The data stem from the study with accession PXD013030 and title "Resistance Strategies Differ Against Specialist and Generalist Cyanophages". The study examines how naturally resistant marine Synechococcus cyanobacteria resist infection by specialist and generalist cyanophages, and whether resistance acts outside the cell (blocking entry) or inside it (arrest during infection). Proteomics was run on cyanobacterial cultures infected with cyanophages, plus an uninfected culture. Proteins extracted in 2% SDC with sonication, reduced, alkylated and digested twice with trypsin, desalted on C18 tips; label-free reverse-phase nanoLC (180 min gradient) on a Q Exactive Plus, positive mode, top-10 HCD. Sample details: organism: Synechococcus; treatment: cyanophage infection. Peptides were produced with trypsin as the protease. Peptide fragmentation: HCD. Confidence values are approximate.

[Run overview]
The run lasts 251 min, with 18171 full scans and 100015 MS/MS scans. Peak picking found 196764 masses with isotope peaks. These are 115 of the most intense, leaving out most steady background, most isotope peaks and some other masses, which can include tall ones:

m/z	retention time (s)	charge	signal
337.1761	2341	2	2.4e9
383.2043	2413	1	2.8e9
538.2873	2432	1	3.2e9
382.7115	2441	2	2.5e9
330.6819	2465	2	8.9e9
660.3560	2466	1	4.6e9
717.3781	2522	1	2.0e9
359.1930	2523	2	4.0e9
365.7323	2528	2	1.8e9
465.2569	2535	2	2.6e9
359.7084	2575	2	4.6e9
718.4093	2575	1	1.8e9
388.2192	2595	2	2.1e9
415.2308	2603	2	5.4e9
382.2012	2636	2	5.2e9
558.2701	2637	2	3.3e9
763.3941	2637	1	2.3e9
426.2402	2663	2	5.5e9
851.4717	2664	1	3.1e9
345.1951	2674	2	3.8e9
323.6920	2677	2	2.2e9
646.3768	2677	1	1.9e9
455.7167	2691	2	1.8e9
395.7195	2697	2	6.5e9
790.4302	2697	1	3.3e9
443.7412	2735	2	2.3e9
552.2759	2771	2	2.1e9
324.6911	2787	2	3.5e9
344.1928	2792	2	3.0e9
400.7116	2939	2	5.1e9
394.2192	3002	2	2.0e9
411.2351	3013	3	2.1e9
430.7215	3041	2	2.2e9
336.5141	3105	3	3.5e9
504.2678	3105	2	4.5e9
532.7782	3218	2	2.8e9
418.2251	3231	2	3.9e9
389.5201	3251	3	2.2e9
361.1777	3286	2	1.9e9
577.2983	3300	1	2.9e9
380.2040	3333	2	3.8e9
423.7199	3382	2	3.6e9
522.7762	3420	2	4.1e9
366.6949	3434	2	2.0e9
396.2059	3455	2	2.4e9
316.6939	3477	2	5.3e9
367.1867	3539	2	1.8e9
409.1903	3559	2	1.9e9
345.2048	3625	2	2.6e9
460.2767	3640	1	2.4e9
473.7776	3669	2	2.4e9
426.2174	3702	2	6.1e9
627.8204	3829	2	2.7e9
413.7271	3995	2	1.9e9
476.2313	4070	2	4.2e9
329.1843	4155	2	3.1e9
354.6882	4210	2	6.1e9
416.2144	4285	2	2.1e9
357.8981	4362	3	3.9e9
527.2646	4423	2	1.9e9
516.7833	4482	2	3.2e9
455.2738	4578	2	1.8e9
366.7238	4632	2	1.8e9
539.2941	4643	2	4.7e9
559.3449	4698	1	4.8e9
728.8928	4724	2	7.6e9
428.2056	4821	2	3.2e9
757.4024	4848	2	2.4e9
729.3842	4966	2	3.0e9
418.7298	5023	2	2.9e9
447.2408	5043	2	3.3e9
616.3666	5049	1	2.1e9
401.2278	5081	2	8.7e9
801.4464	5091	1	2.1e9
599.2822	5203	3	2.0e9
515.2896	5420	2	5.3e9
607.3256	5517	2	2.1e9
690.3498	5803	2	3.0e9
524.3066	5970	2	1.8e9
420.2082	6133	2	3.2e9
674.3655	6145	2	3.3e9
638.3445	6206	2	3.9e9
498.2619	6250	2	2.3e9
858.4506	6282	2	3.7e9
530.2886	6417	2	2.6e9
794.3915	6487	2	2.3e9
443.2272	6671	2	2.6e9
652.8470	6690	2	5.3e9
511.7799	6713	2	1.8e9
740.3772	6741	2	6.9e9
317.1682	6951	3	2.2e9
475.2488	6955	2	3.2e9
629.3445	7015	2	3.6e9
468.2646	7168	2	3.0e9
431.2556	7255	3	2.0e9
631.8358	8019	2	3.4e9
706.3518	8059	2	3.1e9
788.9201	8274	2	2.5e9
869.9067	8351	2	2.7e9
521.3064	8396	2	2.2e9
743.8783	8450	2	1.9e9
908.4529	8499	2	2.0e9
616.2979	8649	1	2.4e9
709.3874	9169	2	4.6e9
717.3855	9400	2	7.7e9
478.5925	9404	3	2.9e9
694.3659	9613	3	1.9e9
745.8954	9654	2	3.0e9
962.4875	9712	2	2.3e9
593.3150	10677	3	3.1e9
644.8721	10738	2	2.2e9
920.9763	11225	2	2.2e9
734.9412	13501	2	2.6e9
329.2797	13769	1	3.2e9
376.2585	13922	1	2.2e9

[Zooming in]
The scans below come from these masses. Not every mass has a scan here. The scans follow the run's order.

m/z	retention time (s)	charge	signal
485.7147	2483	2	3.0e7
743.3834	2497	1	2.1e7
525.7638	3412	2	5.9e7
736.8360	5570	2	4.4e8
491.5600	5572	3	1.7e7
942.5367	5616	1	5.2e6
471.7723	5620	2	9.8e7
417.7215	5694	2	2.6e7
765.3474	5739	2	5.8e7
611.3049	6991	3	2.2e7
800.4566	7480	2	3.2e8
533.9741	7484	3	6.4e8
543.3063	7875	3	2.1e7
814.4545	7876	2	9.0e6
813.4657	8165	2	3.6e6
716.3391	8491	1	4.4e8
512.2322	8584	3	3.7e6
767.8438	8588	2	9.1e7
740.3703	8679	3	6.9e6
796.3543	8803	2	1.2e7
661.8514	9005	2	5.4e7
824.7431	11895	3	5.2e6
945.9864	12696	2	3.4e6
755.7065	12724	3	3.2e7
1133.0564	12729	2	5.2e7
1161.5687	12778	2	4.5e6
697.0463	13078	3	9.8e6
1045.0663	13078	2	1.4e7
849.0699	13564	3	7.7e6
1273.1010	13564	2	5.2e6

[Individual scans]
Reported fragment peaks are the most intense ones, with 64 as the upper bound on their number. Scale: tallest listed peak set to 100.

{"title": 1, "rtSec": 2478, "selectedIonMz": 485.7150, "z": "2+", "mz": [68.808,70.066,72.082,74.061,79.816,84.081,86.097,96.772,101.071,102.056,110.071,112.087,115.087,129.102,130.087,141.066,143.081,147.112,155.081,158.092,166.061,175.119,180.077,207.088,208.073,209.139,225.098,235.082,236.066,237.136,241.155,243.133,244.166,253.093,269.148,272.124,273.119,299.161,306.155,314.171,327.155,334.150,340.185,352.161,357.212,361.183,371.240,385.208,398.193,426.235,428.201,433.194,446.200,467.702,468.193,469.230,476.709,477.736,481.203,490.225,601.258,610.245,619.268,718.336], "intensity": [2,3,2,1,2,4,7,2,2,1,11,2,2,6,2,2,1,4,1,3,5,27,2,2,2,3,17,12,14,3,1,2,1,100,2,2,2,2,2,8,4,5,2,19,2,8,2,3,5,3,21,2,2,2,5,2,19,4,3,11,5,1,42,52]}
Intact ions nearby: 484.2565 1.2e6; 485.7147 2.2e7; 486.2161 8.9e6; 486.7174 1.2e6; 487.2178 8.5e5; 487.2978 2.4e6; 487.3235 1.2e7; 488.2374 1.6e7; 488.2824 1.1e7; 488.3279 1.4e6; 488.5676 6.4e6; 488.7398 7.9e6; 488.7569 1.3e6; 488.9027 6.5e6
Assignment: DHVEEADR, 0.99
What each peak is:
Imm-V: 72.08
Imm-E: 102.06
Imm-H: 110.07
Imm-R-NH3: 112.09
y1-NH3: 158.09
y1: 175.12
int HV-CO: 209.14
a2: 225.10
b2-H2O: 235.08
int HV: 237.14
b2: 253.09
y2-NH3: 273.12
b3-H2O: 334.15
b3: 352.16
y3: 361.18
y7++: 428.20
p-H2O++: 476.71
b4: 481.20
y4: 490.23
y5-H2O: 601.26
b5: 610.25
y5: 619.27
y6: 718.34

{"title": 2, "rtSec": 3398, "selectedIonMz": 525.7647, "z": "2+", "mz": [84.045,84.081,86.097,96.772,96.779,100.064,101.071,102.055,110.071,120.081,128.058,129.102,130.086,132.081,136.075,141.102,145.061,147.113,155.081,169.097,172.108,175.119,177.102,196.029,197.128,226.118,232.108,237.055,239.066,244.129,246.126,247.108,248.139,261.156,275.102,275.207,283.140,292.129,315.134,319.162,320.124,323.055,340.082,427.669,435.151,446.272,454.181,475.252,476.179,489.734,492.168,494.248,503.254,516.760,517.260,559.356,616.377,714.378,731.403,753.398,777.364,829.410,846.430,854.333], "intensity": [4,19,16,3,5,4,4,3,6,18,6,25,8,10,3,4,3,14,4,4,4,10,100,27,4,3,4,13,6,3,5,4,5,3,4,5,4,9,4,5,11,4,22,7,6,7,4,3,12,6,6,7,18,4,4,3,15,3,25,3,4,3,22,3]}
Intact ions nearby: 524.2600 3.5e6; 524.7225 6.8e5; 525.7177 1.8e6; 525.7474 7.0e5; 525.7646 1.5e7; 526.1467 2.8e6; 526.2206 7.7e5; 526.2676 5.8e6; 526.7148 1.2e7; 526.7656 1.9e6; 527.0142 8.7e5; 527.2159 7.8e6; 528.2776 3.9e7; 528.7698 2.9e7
Assignment: [+57.0215]-FDDGLGNKK, 0.90
What each peak is:
Imm-K-NH3: 84.08
Imm-L/I: 86.10
Imm-F: 120.08
y1-H2O: 129.10
y1-NH3: 130.09
y1: 147.11
a1: 177.10
y2: 275.21
a2: 292.13
b2: 320.12
b3: 435.15
y4: 446.27
b4: 492.17
p-H2O++: 516.76
p-H2O++ M+1: 517.26
y5: 559.36
y6: 616.38
y7-NH3: 714.38
y7: 731.40
y8-NH3: 829.41
y8: 846.43

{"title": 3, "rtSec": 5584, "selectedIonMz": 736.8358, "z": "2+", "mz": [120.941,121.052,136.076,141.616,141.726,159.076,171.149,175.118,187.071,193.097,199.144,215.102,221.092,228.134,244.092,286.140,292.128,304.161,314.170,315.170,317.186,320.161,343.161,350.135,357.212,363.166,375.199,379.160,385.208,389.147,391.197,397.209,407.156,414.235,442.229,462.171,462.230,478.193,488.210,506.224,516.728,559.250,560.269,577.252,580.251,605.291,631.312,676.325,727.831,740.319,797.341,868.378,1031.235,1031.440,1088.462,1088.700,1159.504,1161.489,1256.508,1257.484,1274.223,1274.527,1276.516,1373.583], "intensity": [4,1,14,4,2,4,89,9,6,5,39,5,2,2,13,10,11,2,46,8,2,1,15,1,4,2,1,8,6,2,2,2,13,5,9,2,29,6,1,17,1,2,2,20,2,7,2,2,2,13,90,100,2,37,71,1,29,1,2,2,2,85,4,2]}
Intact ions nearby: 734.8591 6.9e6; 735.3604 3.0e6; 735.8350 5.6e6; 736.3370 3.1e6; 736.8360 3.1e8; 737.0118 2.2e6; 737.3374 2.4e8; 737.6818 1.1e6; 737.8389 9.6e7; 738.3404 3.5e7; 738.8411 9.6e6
Assignment: VVDAGYAGYDSAER, 0.99
What each peak is:
Imm-Y: 136.08
int SA: 159.08
a2: 171.15
y1: 175.12
int DA: 187.07
int GY-CO: 193.10
b2: 199.14
int VD: 215.10
int GY: 221.09
int DAG: 244.09
int VDA: 286.14
int AGY: 292.13
y2: 304.16
b3: 314.17
int VDAG: 343.16
a4: 357.21
int AGYA: 363.17
y3: 375.20
b4: 385.21
int DAGY: 407.16
a5: 414.24
b5: 442.23
y4: 462.23
y5-H2O: 559.25
y5: 577.25
y11++: 580.25
b6: 605.29
b7: 676.33
p-H2O++: 727.83
y6: 740.32
y7: 797.34
y8: 868.38
y9: 1031.44
y10: 1088.46
y11: 1159.50
y12-H2O: 1256.51
y12: 1274.53
y13: 1373.58

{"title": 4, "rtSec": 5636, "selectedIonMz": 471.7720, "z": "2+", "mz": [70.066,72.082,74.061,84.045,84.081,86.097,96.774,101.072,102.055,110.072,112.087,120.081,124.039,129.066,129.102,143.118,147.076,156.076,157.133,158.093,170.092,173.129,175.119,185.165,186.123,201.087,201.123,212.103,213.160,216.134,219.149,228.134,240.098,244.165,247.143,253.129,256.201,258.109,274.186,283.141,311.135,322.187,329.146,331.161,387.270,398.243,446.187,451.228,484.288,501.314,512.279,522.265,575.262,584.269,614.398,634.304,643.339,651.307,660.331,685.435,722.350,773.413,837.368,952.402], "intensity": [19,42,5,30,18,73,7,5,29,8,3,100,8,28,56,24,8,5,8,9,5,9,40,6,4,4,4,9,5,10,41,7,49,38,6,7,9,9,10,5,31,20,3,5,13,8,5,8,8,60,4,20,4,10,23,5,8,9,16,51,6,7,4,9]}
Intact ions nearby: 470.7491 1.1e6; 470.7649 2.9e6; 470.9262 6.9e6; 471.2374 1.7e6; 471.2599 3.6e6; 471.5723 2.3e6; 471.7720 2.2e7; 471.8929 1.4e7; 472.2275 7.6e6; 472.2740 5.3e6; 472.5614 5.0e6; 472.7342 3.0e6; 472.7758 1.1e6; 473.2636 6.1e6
Assignment: EQAINLVR, 0.99
What each peak is:
Imm-V: 72.08
Imm-E-H2O: 84.05
Imm-L/I: 86.10
Imm-Q: 101.07
a1: 102.06
Imm-R-NH3: 112.09
y1-NH3: 158.09
y1: 175.12
int LV-CO: 185.17
int LV: 213.16
int IN: 228.13
b2-H2O: 240.10
b2: 258.11
y2: 274.19
b3-H2O: 311.14
b3: 329.15
y3: 387.27
y4-NH3: 484.29
y4: 501.31
y5: 614.40
y6: 685.44

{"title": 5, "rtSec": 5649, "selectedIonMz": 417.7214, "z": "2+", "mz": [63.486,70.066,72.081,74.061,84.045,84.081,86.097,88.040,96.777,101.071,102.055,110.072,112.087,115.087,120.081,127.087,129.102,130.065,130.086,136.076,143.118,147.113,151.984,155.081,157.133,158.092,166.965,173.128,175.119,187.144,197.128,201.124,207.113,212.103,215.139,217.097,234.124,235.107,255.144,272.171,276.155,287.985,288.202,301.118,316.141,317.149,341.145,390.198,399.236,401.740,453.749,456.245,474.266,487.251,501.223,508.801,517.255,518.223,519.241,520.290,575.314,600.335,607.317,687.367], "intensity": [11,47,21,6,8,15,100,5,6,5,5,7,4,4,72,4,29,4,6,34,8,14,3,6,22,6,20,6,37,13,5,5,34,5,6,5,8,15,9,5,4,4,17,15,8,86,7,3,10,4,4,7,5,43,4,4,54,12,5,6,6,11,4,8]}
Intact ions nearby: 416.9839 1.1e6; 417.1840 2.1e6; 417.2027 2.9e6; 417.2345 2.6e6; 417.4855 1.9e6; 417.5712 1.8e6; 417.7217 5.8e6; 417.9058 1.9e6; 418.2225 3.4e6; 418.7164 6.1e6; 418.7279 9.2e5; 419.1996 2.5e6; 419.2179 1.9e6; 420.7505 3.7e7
Assignment: FSIPNEK, 0.99
What each peak is:
Imm-P: 70.07
Imm-E-H2O: 84.05
Imm-K-NH3: 84.08
Imm-L/I: 86.10
Imm-E: 102.06
Imm-F: 120.08
y1-H2O: 129.10
y1-NH3: 130.09
y1: 147.11
a2: 207.11
b2-H2O: 217.10
b2: 235.11
y2: 276.16
int PNE: 341.15
y3: 390.20
y4: 487.25
y5: 600.34
y6: 687.37

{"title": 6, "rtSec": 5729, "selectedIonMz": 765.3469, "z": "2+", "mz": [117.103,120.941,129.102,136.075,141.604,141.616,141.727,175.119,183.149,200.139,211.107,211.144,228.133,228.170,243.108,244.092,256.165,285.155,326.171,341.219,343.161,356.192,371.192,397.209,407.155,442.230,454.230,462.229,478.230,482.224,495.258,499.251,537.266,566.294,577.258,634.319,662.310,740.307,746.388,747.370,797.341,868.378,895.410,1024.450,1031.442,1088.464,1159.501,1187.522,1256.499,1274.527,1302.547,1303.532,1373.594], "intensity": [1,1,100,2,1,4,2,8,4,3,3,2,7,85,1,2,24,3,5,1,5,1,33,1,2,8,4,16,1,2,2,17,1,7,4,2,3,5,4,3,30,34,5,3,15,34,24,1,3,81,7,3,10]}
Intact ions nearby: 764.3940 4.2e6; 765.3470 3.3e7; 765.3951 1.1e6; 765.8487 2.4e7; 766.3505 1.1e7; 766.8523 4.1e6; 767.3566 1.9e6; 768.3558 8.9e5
Compared with scan 3, this peptide measures about 57.02 Da heavier. Recurring here: scan 3's y5, y7, y8, y9, y10, y11, y12 and y13. Shifted by that mass: that scan's b2 to 256.17, b3 to 371.19, b4 to 442.23, b5 to 499.25, b6 to 662.31.
Assignment: [+57.0215]-VVDAGYAGYDSAER, 0.80; alternatively anything else, 0.20
What each peak is:
a1: 129.10
Imm-Y: 136.08
y1: 175.12
a2: 228.17
int DAG: 244.09
b2: 256.17
int VDAG: 343.16
b3: 371.19
int DAGY: 407.16
b4: 442.23
y4: 462.23
b5: 499.25
y5: 577.26
a6: 634.32
b6: 662.31
y7: 797.34
y8: 868.38
y9: 1031.44
y10: 1088.46
y11: 1159.50
y12: 1274.53
y13: 1373.59

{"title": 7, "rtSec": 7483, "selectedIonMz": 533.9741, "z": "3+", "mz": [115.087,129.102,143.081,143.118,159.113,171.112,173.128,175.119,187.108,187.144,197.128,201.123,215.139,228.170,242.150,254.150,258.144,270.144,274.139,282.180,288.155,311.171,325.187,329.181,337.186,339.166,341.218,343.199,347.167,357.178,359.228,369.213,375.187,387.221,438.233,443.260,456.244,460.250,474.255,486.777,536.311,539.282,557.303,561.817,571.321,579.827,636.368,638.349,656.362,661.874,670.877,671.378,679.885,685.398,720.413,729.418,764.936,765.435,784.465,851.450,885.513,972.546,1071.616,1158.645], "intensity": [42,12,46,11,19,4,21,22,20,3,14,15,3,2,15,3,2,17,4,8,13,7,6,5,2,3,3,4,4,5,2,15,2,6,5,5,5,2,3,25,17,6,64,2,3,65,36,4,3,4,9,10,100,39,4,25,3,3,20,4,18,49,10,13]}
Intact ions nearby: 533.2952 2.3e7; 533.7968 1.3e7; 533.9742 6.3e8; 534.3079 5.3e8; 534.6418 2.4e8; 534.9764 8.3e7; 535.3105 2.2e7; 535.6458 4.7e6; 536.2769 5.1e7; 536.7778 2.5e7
Assignment: AAVSLSVSTVKPLGDR, 0.99
What each peak is:
a2: 115.09
b2: 143.08
int AV-CO: 143.12
int VS-CO: 159.11
int AV: 171.11
int SL-CO: 173.13
y1: 175.12
int VS: 187.11
int SL: 201.12
int VK: 228.17
b3: 242.15
int AVS: 258.14
int SLS-H2O: 270.14
int SVS: 274.14
int SLS: 288.16
b4-H2O: 311.17
b4: 329.18
y6++: 343.20
y3: 347.17
int SVST: 375.19
int VSLS: 387.22
y8++: 443.26
y4: 460.25
y9++: 486.78
y10++: 536.31
y5: 557.30
y11++: 579.83
y12++: 636.37
y13-H2O++: 670.88
y13-H2O++ M+1: 671.38
y13++: 679.89
y6: 685.40
y14-H2O++: 720.41
y14++: 729.42
y15++: 764.94
y15++ M+1: 765.44
y7: 784.47
y8: 885.51
y9: 972.55
y10: 1071.62
y11: 1158.65

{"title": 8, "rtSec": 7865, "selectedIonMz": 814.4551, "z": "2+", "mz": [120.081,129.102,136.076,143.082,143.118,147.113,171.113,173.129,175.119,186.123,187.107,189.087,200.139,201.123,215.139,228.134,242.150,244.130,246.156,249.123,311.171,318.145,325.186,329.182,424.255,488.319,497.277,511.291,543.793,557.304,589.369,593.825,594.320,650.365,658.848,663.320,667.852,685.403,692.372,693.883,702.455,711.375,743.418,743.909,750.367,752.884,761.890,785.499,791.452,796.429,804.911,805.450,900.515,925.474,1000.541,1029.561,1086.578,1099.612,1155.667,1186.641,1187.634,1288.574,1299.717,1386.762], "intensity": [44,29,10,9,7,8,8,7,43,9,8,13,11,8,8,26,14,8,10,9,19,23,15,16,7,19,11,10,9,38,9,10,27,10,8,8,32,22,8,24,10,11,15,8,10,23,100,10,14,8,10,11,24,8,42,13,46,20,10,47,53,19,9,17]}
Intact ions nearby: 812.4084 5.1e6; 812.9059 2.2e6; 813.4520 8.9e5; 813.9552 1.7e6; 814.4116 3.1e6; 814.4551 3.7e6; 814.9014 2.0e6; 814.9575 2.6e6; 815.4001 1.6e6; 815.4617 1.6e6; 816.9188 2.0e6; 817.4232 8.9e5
Compared with scan 7, the neutral mass is about 28.00 Da heavier. Shared peaks include that scan's b2, b3, b4, y1, y5 and y6. Shifted by that mass, divided by the ion's charge: that scan's y9 to 1000.54, y10 to 1099.61, y11 to 1186.64, y11++ to 593.83, y12++ to 650.37.
Assignment: AAVSLSVS[+27.9949]TVKPLGDR, 0.55; alternatively AAVSLSVST[+27.9949]VKPLGDR, 0.30
What each peak is under the best match:
b2: 143.08
y1: 175.12
b3: 242.15
b4-H2O: 311.17
b4: 329.18
b5-H2O: 424.26
b6-H2O: 511.29
y5: 557.30
y11++: 593.83
y12++: 650.37
y6: 685.40
y13++: 693.88
y14++: 743.42
p-H2O++: 805.45
y9: 1000.54
y10: 1099.61
y11: 1186.64
y11 M+1: 1187.63
y12: 1299.72
y13: 1386.76

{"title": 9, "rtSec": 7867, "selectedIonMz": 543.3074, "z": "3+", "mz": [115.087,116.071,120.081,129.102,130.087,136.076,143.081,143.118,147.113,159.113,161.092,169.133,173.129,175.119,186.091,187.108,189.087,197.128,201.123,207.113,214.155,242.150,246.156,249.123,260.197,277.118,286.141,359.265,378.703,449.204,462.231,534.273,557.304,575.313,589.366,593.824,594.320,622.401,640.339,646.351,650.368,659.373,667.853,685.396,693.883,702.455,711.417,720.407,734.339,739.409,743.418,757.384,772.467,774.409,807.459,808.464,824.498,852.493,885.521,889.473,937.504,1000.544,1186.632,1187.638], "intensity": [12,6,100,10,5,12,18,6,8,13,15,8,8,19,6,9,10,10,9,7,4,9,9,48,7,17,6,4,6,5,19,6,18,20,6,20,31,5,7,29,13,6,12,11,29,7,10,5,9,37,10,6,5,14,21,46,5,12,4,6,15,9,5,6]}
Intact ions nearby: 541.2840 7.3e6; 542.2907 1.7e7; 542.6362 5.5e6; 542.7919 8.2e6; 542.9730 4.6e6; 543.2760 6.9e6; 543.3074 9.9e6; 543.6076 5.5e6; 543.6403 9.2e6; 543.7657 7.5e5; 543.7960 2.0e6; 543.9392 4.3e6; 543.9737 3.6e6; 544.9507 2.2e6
Relative to scan 7, the neutral mass is about 28.00 Da heavier. Shared peaks include that scan's b2, b3, y1, y5, y6 and y8. Moved by the same mass, divided by the ion's charge: scan 7's y9 to 1000.54, y11 to 1186.63, y11++ to 593.82, y12++ to 650.37, y13++ to 693.88.
Assignment: AAVSLSVS[+27.9949]TVKPLGDR, 0.80; alternatively AAVSLSVST[+27.9949]VKPLGDR, 0.05; alternatively anything else, 0.15
What each peak is under the best match:
a2: 115.09
b2: 143.08
y1: 175.12
a3: 214.16
b3: 242.15
int LGD: 286.14
y5: 557.30
y11++: 593.82
y12++: 650.37
y6: 685.40
y13++: 693.88
y14++: 743.42
y8: 885.52
y9: 1000.54
y11: 1186.63
y11 M+1: 1187.64

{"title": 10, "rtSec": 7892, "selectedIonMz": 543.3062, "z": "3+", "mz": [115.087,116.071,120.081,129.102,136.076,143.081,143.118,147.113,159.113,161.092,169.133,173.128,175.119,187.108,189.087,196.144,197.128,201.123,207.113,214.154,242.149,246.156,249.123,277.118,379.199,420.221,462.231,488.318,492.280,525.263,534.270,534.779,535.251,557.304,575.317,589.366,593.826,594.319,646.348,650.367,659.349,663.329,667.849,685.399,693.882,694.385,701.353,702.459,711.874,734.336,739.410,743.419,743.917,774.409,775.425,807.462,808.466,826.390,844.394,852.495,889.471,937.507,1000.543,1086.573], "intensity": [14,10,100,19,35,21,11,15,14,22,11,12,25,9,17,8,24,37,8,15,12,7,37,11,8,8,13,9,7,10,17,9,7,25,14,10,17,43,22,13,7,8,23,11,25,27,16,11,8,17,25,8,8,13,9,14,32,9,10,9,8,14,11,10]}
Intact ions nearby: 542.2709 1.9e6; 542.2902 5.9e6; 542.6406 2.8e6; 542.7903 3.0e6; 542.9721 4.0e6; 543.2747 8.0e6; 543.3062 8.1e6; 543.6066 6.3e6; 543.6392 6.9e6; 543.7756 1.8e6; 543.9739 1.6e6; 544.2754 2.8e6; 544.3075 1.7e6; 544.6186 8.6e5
Relative to scan 7, the neutral mass is about 28.00 Da heavier. Shared peaks include that scan's b2, b3, y1, y5 and y6. Shifted by that mass, divided by the ion's charge: scan 7's y9 to 1000.54, y11++ to 593.83, y12++ to 650.37, y13++ to 693.88, y14++ to 743.42.
Assignment: AAVSLSVS[+27.9949]TVKPLGDR, 0.55; alternatively AAVSLSVST[+27.9949]VKPLGDR, 0.30; alternatively anything else, 0.15
What each peak is under the best match:
a2: 115.09
b2: 143.08
y1: 175.12
a3: 214.15
b3: 242.15
y5: 557.30
y11++: 593.83
y12++: 650.37
y6: 685.40
y13++: 693.88
y13++ M+1: 694.39
y14++: 743.42
y14++ M+1: 743.92
y9: 1000.54

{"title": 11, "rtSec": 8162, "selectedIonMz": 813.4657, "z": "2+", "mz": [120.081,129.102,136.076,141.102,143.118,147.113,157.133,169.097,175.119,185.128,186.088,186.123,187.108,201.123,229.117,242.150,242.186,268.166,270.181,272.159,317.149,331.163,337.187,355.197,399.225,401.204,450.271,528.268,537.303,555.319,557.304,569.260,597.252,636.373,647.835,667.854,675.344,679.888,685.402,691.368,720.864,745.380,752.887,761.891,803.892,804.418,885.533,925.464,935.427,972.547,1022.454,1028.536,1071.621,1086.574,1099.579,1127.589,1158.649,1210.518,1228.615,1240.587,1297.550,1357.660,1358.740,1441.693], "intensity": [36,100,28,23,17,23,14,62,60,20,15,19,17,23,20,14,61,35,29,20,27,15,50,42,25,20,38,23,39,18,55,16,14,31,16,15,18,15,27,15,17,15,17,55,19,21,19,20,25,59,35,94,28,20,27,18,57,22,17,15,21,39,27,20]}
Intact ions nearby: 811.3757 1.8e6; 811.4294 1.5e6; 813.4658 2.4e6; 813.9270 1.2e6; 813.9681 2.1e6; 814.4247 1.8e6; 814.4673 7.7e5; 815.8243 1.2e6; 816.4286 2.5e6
Relative to scan 7, this peptide measures about 26.02 Da heavier. Recurring here: that scan's y1, y5, y6, y9, y10, y11, y12++ and y13++. Moved by the same mass: scan 7's b2 to 169.10, b3 to 268.17, b4 to 355.20.
Assignment: [+26.0157]-AAVSLSVSTVKPLGDR, 0.85; alternatively anything else, 0.15
What each peak is:
a2: 141.10
b2: 169.10
y1: 175.12
b3: 268.17
b4-H2O: 337.19
b4: 355.20
b5-H2O: 450.27
b6-H2O: 537.30
b6: 555.32
y5: 557.30
y12++: 636.37
y13++: 679.89
y6: 685.40
y9: 972.55
y10: 1071.62
y11: 1158.65

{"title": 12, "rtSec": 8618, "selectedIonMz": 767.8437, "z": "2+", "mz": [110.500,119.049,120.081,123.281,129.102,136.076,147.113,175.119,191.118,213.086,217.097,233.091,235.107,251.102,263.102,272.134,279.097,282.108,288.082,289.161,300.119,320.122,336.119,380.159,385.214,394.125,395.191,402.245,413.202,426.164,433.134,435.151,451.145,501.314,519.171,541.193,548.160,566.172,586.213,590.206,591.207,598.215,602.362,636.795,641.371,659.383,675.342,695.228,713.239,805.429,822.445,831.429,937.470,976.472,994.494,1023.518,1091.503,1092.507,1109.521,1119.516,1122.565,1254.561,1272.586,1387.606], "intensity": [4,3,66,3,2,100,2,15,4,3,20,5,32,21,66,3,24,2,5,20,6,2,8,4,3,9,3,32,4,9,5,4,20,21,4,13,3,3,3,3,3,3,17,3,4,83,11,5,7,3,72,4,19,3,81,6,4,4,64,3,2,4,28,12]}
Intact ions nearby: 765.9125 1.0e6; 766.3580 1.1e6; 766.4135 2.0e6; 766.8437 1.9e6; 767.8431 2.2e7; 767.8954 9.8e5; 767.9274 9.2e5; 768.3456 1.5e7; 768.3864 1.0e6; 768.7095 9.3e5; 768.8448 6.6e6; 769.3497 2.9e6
Assignment: FDYDGDYGTVLNR, 0.99
What each peak is:
Imm-F: 120.08
Imm-Y: 136.08
y1: 175.12
a2: 235.11
int DY-CO: 251.10
b2: 263.10
y2-NH3: 272.13
int DY: 279.10
int DGD: 288.08
y2: 289.16
int YDG: 336.12
int DYD: 394.13
y3: 402.25
b3: 426.16
int DYDG: 451.15
y4: 501.31
b4: 541.19
b5: 598.22
y5: 602.36
y11++: 636.80
y6-H2O: 641.37
y6: 659.38
b6-H2O: 695.23
b6: 713.24
y7: 822.45
y8: 937.47
y9: 994.49
y10-H2O: 1091.50
y10-H2O M+1: 1092.51
y10: 1109.52
y11: 1272.59
y12: 1387.61

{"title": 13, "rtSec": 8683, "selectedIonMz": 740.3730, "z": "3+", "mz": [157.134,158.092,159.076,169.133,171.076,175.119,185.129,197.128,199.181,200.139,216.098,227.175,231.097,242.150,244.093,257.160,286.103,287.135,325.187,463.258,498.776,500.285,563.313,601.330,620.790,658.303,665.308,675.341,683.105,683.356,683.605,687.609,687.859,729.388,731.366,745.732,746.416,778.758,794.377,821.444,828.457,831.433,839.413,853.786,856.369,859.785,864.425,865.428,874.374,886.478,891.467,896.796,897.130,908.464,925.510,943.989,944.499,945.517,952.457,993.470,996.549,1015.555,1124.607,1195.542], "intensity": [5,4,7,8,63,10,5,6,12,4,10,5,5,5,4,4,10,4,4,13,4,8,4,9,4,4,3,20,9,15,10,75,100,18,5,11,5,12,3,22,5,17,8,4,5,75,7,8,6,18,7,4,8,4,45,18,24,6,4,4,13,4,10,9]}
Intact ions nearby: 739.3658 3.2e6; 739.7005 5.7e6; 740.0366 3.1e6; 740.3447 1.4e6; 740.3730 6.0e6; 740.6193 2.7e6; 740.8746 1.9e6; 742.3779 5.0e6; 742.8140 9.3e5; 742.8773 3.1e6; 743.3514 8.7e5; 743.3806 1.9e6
Assignment: VPIAHIHGGELTEGAFDDAIR selected as M+1, 0.45; alternatively anything else, 0.55
What each peak is:
y1-NH3: 158.09
a2: 169.13
y1: 175.12
b2: 197.13
y15++: 794.38
y8: 864.43
y8 M+1: 865.43
y9: 993.47
b11: 1124.61

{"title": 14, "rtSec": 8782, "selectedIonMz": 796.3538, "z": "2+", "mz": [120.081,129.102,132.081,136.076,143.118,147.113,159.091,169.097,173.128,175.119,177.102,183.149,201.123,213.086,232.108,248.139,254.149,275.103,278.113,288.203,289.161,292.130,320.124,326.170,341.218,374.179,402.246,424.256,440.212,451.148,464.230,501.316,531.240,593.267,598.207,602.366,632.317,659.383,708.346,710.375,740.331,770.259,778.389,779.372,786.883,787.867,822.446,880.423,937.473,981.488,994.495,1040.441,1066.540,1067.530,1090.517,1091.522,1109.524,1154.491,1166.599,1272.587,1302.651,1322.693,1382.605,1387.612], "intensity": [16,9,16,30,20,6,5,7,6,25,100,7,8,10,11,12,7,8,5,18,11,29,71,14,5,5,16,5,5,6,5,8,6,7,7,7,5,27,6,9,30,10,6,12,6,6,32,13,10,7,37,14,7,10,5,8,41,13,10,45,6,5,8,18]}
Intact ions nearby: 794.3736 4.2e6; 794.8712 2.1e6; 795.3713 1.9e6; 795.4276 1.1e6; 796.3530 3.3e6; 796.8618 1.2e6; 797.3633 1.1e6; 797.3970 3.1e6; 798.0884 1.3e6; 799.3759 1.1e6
Against scan 12, the neutral mass is about 57.02 Da heavier. The peaks in common include scan 12's y5, y6, y7, y8, y9, y10, y11 and y12. Moved by the same mass: that scan's b2 to 320.12, b6 to 770.26.
Assignment: [+57.0215]-FDYDGDYGTVLNR, 0.85; alternatively anything else, 0.15
What each peak is:
Imm-F: 120.08
Imm-Y: 136.08
int TV-CO: 173.13
y1: 175.12
a1: 177.10
int TV: 201.12
y2: 289.16
a2: 292.13
b2: 320.12
y3: 402.25
int DYDG: 451.15
y4: 501.32
y5: 602.37
y6: 659.38
b6: 770.26
y7: 822.45
y8: 937.47
y9: 994.50
y10: 1109.52
y11: 1272.59
y12: 1387.61

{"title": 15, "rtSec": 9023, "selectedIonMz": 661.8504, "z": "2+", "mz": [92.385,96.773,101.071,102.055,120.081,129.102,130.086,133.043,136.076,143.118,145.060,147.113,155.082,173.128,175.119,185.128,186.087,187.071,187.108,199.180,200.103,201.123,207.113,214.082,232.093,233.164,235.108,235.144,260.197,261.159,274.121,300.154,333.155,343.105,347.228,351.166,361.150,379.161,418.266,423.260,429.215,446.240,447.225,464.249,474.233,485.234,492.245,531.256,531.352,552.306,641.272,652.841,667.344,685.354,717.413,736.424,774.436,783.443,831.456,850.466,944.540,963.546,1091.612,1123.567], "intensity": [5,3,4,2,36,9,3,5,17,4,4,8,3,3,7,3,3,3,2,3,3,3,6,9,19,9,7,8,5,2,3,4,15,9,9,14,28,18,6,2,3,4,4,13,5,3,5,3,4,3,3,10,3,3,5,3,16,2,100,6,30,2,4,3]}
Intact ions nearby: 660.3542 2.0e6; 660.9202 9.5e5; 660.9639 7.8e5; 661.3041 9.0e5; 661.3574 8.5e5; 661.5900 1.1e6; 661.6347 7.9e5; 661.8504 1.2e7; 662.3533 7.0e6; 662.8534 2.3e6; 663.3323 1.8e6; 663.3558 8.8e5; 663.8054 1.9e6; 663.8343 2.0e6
Assignment: SGSFIGGGELASLK, 0.99
What each peak is:
Imm-E: 102.06
Imm-F: 120.08
y1-H2O: 129.10
y1-NH3: 130.09
b2: 145.06
y1: 147.11
int SL-CO: 173.13
int LA: 185.13
int GE: 187.07
int SL: 201.12
int SF-CO: 207.11
b3-H2O: 214.08
b3: 232.09
int FI-CO: 233.16
int SF: 235.11
y2: 260.20
int FI: 261.16
int GEL: 300.15
y3: 347.23
a4: 351.17
b4-H2O: 361.15
b4: 379.16
y4: 418.27
a5: 464.25
b5-H2O: 474.23
b5: 492.25
b6-H2O: 531.26
y5: 531.35
p-H2O++: 652.84
y7: 717.41
y8: 774.44
y9: 831.46
y10: 944.54
y11: 1091.61

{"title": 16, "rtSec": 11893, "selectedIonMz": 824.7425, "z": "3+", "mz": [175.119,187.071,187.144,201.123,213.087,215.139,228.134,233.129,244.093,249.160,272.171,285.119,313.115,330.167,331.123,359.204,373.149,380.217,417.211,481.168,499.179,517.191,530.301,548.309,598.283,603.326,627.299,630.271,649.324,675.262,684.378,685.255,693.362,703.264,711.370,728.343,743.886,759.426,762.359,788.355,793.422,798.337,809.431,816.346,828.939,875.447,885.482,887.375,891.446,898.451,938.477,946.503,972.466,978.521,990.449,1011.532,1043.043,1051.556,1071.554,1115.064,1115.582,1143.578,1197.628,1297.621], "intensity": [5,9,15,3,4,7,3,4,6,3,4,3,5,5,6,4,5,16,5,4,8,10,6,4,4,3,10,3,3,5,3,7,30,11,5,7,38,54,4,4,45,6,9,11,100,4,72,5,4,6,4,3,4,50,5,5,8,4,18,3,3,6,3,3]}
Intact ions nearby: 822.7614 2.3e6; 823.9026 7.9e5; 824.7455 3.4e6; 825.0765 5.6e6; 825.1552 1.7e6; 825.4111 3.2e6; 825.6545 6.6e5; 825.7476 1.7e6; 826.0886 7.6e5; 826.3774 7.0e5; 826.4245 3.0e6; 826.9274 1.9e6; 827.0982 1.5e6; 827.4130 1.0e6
Assignment: ADGSGEWLAVTPESVVDPFRPSR, 0.99
What each peak is:
y1: 175.12
b2: 187.07
int VT: 201.12
int DP: 213.09
b3: 244.09
b4-H2O: 313.12
b4: 331.12
y3: 359.20
int GEW: 373.15
y6++: 380.22
b6-H2O: 499.18
b6: 517.19
int PESVVD: 627.30
b7-H2O: 685.26
y12++: 693.36
b7: 703.26
y13++: 743.89
y6: 759.43
a8: 788.36
y14++: 793.42
b8-H2O: 798.34
b8: 816.35
y15++: 828.94
y16++: 885.48
y17++: 978.52
y18++: 1043.04
y19++: 1071.55
y20++: 1115.06
y21++: 1143.58

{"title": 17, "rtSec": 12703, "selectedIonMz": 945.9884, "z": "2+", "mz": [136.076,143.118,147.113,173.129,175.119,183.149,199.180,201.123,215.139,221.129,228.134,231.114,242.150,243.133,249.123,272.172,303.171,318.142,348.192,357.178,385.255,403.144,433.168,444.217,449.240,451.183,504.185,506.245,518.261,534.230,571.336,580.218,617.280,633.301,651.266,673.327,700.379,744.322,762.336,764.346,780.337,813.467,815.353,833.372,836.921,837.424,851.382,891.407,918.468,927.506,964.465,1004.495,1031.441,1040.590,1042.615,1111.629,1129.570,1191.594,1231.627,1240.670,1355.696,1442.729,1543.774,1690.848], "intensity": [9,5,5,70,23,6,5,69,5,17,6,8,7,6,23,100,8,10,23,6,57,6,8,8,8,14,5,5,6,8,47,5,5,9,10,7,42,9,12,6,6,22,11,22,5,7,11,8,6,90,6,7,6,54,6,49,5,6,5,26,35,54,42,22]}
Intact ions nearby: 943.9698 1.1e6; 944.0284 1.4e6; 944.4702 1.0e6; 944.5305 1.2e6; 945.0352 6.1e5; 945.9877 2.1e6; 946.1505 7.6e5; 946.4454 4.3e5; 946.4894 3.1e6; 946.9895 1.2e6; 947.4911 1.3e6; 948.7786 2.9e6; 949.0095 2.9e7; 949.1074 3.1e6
Assignment: TVFTSDEAINLEWLPR, 0.99
What each peak is:
a2: 173.13
y1: 175.12
b2: 201.12
int LE-CO: 215.14
int FT-CO: 221.13
int IN: 228.13
int FT-H2O: 231.11
int LE: 243.13
int FT: 249.12
y2: 272.17
b3: 348.19
int NLE: 357.18
y3: 385.26
int SDEA: 403.14
b4: 449.24
int FTSD: 451.18
b5-H2O: 518.26
y4: 571.34
y5: 700.38
b7-H2O: 762.34
b7: 780.34
y6: 813.47
b8-H2O: 833.37
y14-H2O++: 836.92
y14-H2O++ M+1: 837.42
b8: 851.38
y7: 927.51
b9: 964.47
y8: 1040.59
y9: 1111.63
b11: 1191.59
y10: 1240.67
y11: 1355.70
y12: 1442.73
y13: 1543.77
y14: 1690.85

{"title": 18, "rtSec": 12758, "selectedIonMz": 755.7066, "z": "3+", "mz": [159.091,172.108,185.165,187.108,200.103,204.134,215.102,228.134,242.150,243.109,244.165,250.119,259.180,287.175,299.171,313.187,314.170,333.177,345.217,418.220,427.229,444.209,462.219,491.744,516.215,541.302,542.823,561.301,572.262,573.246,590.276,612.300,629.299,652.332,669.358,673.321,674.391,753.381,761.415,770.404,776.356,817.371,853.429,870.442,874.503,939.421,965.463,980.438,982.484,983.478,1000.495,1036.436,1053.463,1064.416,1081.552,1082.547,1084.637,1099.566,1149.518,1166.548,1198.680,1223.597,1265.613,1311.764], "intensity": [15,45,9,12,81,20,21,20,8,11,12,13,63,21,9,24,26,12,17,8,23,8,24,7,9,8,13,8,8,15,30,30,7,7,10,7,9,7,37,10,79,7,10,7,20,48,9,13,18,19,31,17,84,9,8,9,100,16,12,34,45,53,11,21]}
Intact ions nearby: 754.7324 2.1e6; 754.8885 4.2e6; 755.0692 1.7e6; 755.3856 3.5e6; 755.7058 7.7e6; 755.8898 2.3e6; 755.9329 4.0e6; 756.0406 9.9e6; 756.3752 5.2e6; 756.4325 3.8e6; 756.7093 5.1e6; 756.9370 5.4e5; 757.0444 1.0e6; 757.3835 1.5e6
Assignment: VDVLNQTTEVINYWQEEGK, 0.99
What each peak is:
Imm-W: 159.09
a2: 187.11
y2: 204.13
b2: 215.10
int LN: 228.13
int NQ: 243.11
b3: 314.17
y3: 333.18
y4-H2O: 444.21
y4: 462.22
b5: 541.30
y5-H2O: 572.26
y5-NH3: 573.25
y5: 590.28
b6-NH3: 652.33
b6: 669.36
b7-NH3: 753.38
b7: 770.40
y6: 776.36
y7: 939.42
b9-H2O: 982.48
b9: 1000.50
y8-NH3: 1036.44
y8: 1053.46
b10-H2O: 1081.55
b10-H2O M+1: 1082.55
b10: 1099.57
y9-NH3: 1149.52
y9: 1166.55
y10: 1265.61

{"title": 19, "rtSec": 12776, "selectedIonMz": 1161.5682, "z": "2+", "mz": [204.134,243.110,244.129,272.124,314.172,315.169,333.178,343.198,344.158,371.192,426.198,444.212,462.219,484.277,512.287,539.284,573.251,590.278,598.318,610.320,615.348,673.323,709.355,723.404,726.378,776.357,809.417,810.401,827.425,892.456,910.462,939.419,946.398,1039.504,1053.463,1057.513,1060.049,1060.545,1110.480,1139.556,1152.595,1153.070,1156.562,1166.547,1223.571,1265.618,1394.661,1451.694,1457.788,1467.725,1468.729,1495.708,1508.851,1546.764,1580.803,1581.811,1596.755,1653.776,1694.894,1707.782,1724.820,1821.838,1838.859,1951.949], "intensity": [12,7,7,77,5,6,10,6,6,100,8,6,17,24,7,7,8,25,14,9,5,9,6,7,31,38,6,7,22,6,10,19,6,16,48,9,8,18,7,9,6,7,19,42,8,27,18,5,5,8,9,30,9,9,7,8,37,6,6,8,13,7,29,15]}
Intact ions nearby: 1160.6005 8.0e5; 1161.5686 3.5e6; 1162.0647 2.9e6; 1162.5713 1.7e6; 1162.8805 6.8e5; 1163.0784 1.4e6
Assignment: [+57.0215]-VDVLNQTTEVINYWQEEGK, 0.50; alternatively VD[+57.0215]VLNQTTEVINYWQEEGK, 0.20; alternatively anything else, 0.30
What each peak is under the best match:
y2: 204.13
int NQ: 243.11
a2: 244.13
b2: 272.12
y3-H2O: 315.17
y3: 333.18
a3: 343.20
int NQT: 344.16
b3: 371.19
y4-H2O: 444.21
y4: 462.22
b4: 484.28
y5-NH3: 573.25
y5: 590.28
b5: 598.32
b6-NH3: 709.36
b6: 726.38
y6: 776.36
b7-H2O: 809.42
b7-NH3: 810.40
b7: 827.43
b8-H2O: 910.46
y7: 939.42
b9-H2O: 1039.50
y8: 1053.46
b9: 1057.51
b10-NH3: 1139.56
y9: 1166.55
y10: 1265.62
y11: 1394.66
y12: 1495.71
b13: 1546.76
y13: 1596.76
y14-NH3: 1707.78
y14: 1724.82
y15-NH3: 1821.84
y15: 1838.86
y16: 1951.95

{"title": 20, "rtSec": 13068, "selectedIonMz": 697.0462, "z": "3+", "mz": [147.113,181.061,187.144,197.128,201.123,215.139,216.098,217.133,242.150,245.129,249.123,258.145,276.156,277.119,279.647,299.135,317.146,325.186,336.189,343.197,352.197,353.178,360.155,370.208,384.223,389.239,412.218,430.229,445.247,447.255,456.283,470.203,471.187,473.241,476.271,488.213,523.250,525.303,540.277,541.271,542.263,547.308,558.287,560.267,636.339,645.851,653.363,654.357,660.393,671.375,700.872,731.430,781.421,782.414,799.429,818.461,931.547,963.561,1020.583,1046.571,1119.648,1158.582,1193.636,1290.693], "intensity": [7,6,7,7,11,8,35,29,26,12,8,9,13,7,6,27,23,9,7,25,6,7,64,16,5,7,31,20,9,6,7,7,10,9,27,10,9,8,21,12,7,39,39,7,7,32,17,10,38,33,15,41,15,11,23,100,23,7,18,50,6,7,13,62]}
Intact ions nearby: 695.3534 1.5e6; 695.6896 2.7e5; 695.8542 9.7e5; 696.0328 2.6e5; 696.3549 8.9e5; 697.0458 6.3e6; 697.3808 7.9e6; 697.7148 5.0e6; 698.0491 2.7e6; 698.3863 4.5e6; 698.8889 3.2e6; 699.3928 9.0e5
Assignment: SQTIQIQPFDISALASIEK, 0.99
What each peak is:
y1: 147.11
int TI-CO: 187.14
int TI-H2O: 197.13
int IS: 201.12
int TI: 215.14
b2: 216.10
int PF-CO: 217.13
int IQ: 242.15
int PF: 245.13
y2-H2O: 258.15
y2: 276.16
b3-H2O: 299.14
b3: 317.15
int QTI-H2O: 325.19
int QTI: 343.20
int PFD: 360.16
int QIQ: 370.21
y3: 389.24
b4-H2O: 412.22
b4: 430.23
int TIQI: 456.28
int PFDI: 473.24
y4: 476.27
int QPFD: 488.21
b5-H2O: 540.28
y5: 547.31
b5: 558.29
int PFDIS: 560.27
y12++: 645.85
b6-H2O: 653.36
y6: 660.39
b6: 671.38
y13-H2O++: 700.87
y7: 731.43
b7-H2O: 781.42
b7: 799.43
y8: 818.46
y9: 931.55
y10: 1046.57
b10: 1158.58
y11: 1193.64
y12: 1290.69

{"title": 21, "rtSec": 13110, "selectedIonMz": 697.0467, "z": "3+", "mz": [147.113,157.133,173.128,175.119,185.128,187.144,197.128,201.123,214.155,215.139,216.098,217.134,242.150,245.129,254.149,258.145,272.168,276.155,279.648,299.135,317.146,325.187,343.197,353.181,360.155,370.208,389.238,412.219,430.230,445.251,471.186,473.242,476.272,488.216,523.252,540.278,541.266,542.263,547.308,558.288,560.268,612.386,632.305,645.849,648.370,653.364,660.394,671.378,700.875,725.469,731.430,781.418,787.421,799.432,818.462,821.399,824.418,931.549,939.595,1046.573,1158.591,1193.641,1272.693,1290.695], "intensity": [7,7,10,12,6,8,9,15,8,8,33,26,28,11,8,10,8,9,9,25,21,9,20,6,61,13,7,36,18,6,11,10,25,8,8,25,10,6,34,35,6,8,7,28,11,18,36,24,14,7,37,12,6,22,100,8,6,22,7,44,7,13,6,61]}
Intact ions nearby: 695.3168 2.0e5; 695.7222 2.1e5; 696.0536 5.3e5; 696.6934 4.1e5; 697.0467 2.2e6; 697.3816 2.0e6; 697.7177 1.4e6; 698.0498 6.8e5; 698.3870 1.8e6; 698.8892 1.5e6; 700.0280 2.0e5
Same precursor as scan 20. Recurring here: that scan's y6, y7, y8, y9, y10, y11, y12 and y12++.
Assignment: SQTIQIQPFDISALASIEK, 0.99
What each peak is:
y1: 147.11
int AL-CO: 157.13
int IS-CO: 173.13
int AL: 185.13
int TI-CO: 187.14
int TI-H2O: 197.13
int IS: 201.12
int IQ-CO: 214.16
int TI: 215.14
b2: 216.10
int PF-CO: 217.13
int IQ: 242.15
int PF: 245.13
y2-H2O: 258.15
y2: 276.16
b3-H2O: 299.14
b3: 317.15
int QTI-H2O: 325.19
int QTI: 343.20
int PFD: 360.16
int QIQ: 370.21
y3: 389.24
b4-H2O: 412.22
b4: 430.23
int PFDI: 473.24
y4: 476.27
int QPFD: 488.22
b5-H2O: 540.28
b5-NH3: 541.27
y5: 547.31
b5: 558.29
int PFDIS: 560.27
y12++: 645.85
b6-H2O: 653.36
y6: 660.39
b6: 671.38
y13-H2O++: 700.88
y7: 731.43
b7-H2O: 781.42
b7: 799.43
y8: 818.46
y9: 931.55
y10: 1046.57
y11: 1193.64
y12-H2O: 1272.69
y12: 1290.70

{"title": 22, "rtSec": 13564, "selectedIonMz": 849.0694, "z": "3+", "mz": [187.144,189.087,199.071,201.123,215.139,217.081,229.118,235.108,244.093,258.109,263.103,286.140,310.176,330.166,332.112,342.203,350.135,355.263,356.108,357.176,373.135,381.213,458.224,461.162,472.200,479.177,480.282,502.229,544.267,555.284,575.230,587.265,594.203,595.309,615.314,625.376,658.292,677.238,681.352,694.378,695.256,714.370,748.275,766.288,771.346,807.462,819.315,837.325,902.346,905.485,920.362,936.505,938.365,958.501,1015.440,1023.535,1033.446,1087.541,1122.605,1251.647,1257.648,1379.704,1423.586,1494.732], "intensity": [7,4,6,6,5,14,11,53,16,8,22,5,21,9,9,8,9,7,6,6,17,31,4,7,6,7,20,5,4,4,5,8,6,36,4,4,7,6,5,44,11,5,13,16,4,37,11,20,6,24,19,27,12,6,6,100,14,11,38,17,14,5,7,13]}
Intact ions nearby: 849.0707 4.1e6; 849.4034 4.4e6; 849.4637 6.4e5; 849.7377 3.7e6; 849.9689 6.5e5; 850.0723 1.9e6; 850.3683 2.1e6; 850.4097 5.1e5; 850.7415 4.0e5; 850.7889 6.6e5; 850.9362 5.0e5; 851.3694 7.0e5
Assignment: DFSEDTAATIDQEVSELVDVAYK, 0.99
What each peak is:
int TI-CO: 187.14
int SE-CO: 189.09
int SE-H2O: 199.07
int TI: 215.14
int SE: 217.08
a2: 235.11
int DQ: 244.09
int QE: 258.11
b2: 263.10
int DVA: 286.14
y2: 310.18
int TID: 330.17
b3: 350.14
int IDQ: 357.18
int DQE: 373.14
y3: 381.21
int TIDQ: 458.22
b4-H2O: 461.16
b4: 479.18
y4: 480.28
b5: 594.20
y5: 595.31
b6-H2O: 677.24
y12-H2O++: 681.35
y6: 694.38
b6: 695.26
b7-H2O: 748.28
b7: 766.29
y7: 807.46
b8-H2O: 819.32
b8: 837.33
b9-H2O: 920.36
y8: 936.51
b9: 938.37
y9: 1023.54
b10-H2O: 1033.45
y10: 1122.61
y11: 1251.65
y12: 1379.70
b13: 1423.59
y13: 1494.73
Probable co-eluting peptide: EVLVGIEFDAPQGPVK [z=2] - b2 229.12, b3 342.20, y9 958.50, y10 1087.54, y12 1257.65

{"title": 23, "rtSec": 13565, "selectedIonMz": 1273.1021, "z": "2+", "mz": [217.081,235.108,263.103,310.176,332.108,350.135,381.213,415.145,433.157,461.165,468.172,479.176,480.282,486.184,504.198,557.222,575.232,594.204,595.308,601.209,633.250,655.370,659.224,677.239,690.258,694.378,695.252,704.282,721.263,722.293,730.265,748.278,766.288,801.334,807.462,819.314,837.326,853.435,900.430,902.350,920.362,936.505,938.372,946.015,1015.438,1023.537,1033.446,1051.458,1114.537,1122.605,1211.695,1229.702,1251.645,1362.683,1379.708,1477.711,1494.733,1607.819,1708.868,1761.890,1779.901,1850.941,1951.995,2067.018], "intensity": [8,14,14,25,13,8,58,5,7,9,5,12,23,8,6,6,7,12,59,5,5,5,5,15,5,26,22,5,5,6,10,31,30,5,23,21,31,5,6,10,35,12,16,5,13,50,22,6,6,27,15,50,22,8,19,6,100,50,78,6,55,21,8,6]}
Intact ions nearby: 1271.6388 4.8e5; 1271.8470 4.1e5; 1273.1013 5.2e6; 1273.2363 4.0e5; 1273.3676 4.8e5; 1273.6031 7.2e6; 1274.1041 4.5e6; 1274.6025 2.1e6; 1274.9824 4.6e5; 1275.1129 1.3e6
Same neutral mass as scan 22, at another charge and at about the same time. The peaks in common include scan 22's y6, y7, y8, y9, y10, y11, y12 and y13.
Assignment: DFSEDTAATIDQEVSELVDVAYK, 0.90
What each peak is:
int SE: 217.08
a2: 235.11
b2: 263.10
y2: 310.18
int SED: 332.11
b3: 350.14
y3: 381.21
int SEDT: 433.16
b4-H2O: 461.17
b4: 479.18
y4: 480.28
b5: 594.20
y5: 595.31
b6-H2O: 677.24
y6: 694.38
b6: 695.25
b7-H2O: 748.28
b7: 766.29
y7: 807.46
b8-H2O: 819.31
b8: 837.33
b9-H2O: 920.36
y8: 936.51
b9: 938.37
y9: 1023.54
b10-H2O: 1033.45
b10: 1051.46
y10: 1122.61
y11: 1251.65
y12-NH3: 1362.68
y12: 1379.71
y13-NH3: 1477.71
y13: 1494.73
y14: 1607.82
y15: 1708.87
y16-H2O: 1761.89
y16: 1779.90
y17: 1850.94
y18: 1952.00
y19: 2067.02

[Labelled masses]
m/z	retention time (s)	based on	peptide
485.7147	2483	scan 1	DHVEEADR
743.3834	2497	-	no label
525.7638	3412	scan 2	[+57.0215]-FDDGLGNKK
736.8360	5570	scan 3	VVDAGYAGYDSAER
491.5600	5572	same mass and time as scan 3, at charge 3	VVDAGYAGYDSAER
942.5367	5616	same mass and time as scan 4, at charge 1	EQAINLVR
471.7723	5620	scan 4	EQAINLVR
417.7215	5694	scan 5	FSIPNEK
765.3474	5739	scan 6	[+57.0215]-VVDAGYAGYDSAER (uncertain)
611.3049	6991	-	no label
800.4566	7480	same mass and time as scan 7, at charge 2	AAVSLSVSTVKPLGDR
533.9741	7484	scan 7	AAVSLSVSTVKPLGDR
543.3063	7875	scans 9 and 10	AAVSLSVS[+27.9949]TVKPLGDR (site uncertain)
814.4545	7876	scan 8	AAVSLSVS[+27.9949]TVKPLGDR (site uncertain)
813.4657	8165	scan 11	[+26.0157]-AAVSLSVSTVKPLGDR
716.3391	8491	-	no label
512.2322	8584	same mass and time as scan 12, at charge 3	FDYDGDYGTVLNR
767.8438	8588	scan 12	FDYDGDYGTVLNR
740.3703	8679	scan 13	VPIAHIHGGELTEGAFDDAIR selected as M+1 (only a guess)
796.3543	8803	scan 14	[+57.0215]-FDYDGDYGTVLNR
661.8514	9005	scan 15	SGSFIGGGELASLK
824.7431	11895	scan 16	ADGSGEWLAVTPESVVDPFRPSR
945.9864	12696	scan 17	TVFTSDEAINLEWLPR
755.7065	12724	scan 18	VDVLNQTTEVINYWQEEGK
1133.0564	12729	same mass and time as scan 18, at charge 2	VDVLNQTTEVINYWQEEGK
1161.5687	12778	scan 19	[+57.0215]-VDVLNQTTEVINYWQEEGK (only a guess)
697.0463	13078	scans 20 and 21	SQTIQIQPFDISALASIEK
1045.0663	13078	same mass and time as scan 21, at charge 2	SQTIQIQPFDISALASIEK
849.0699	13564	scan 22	DFSEDTAATIDQEVSELVDVAYK
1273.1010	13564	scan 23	DFSEDTAATIDQEVSELVDVAYK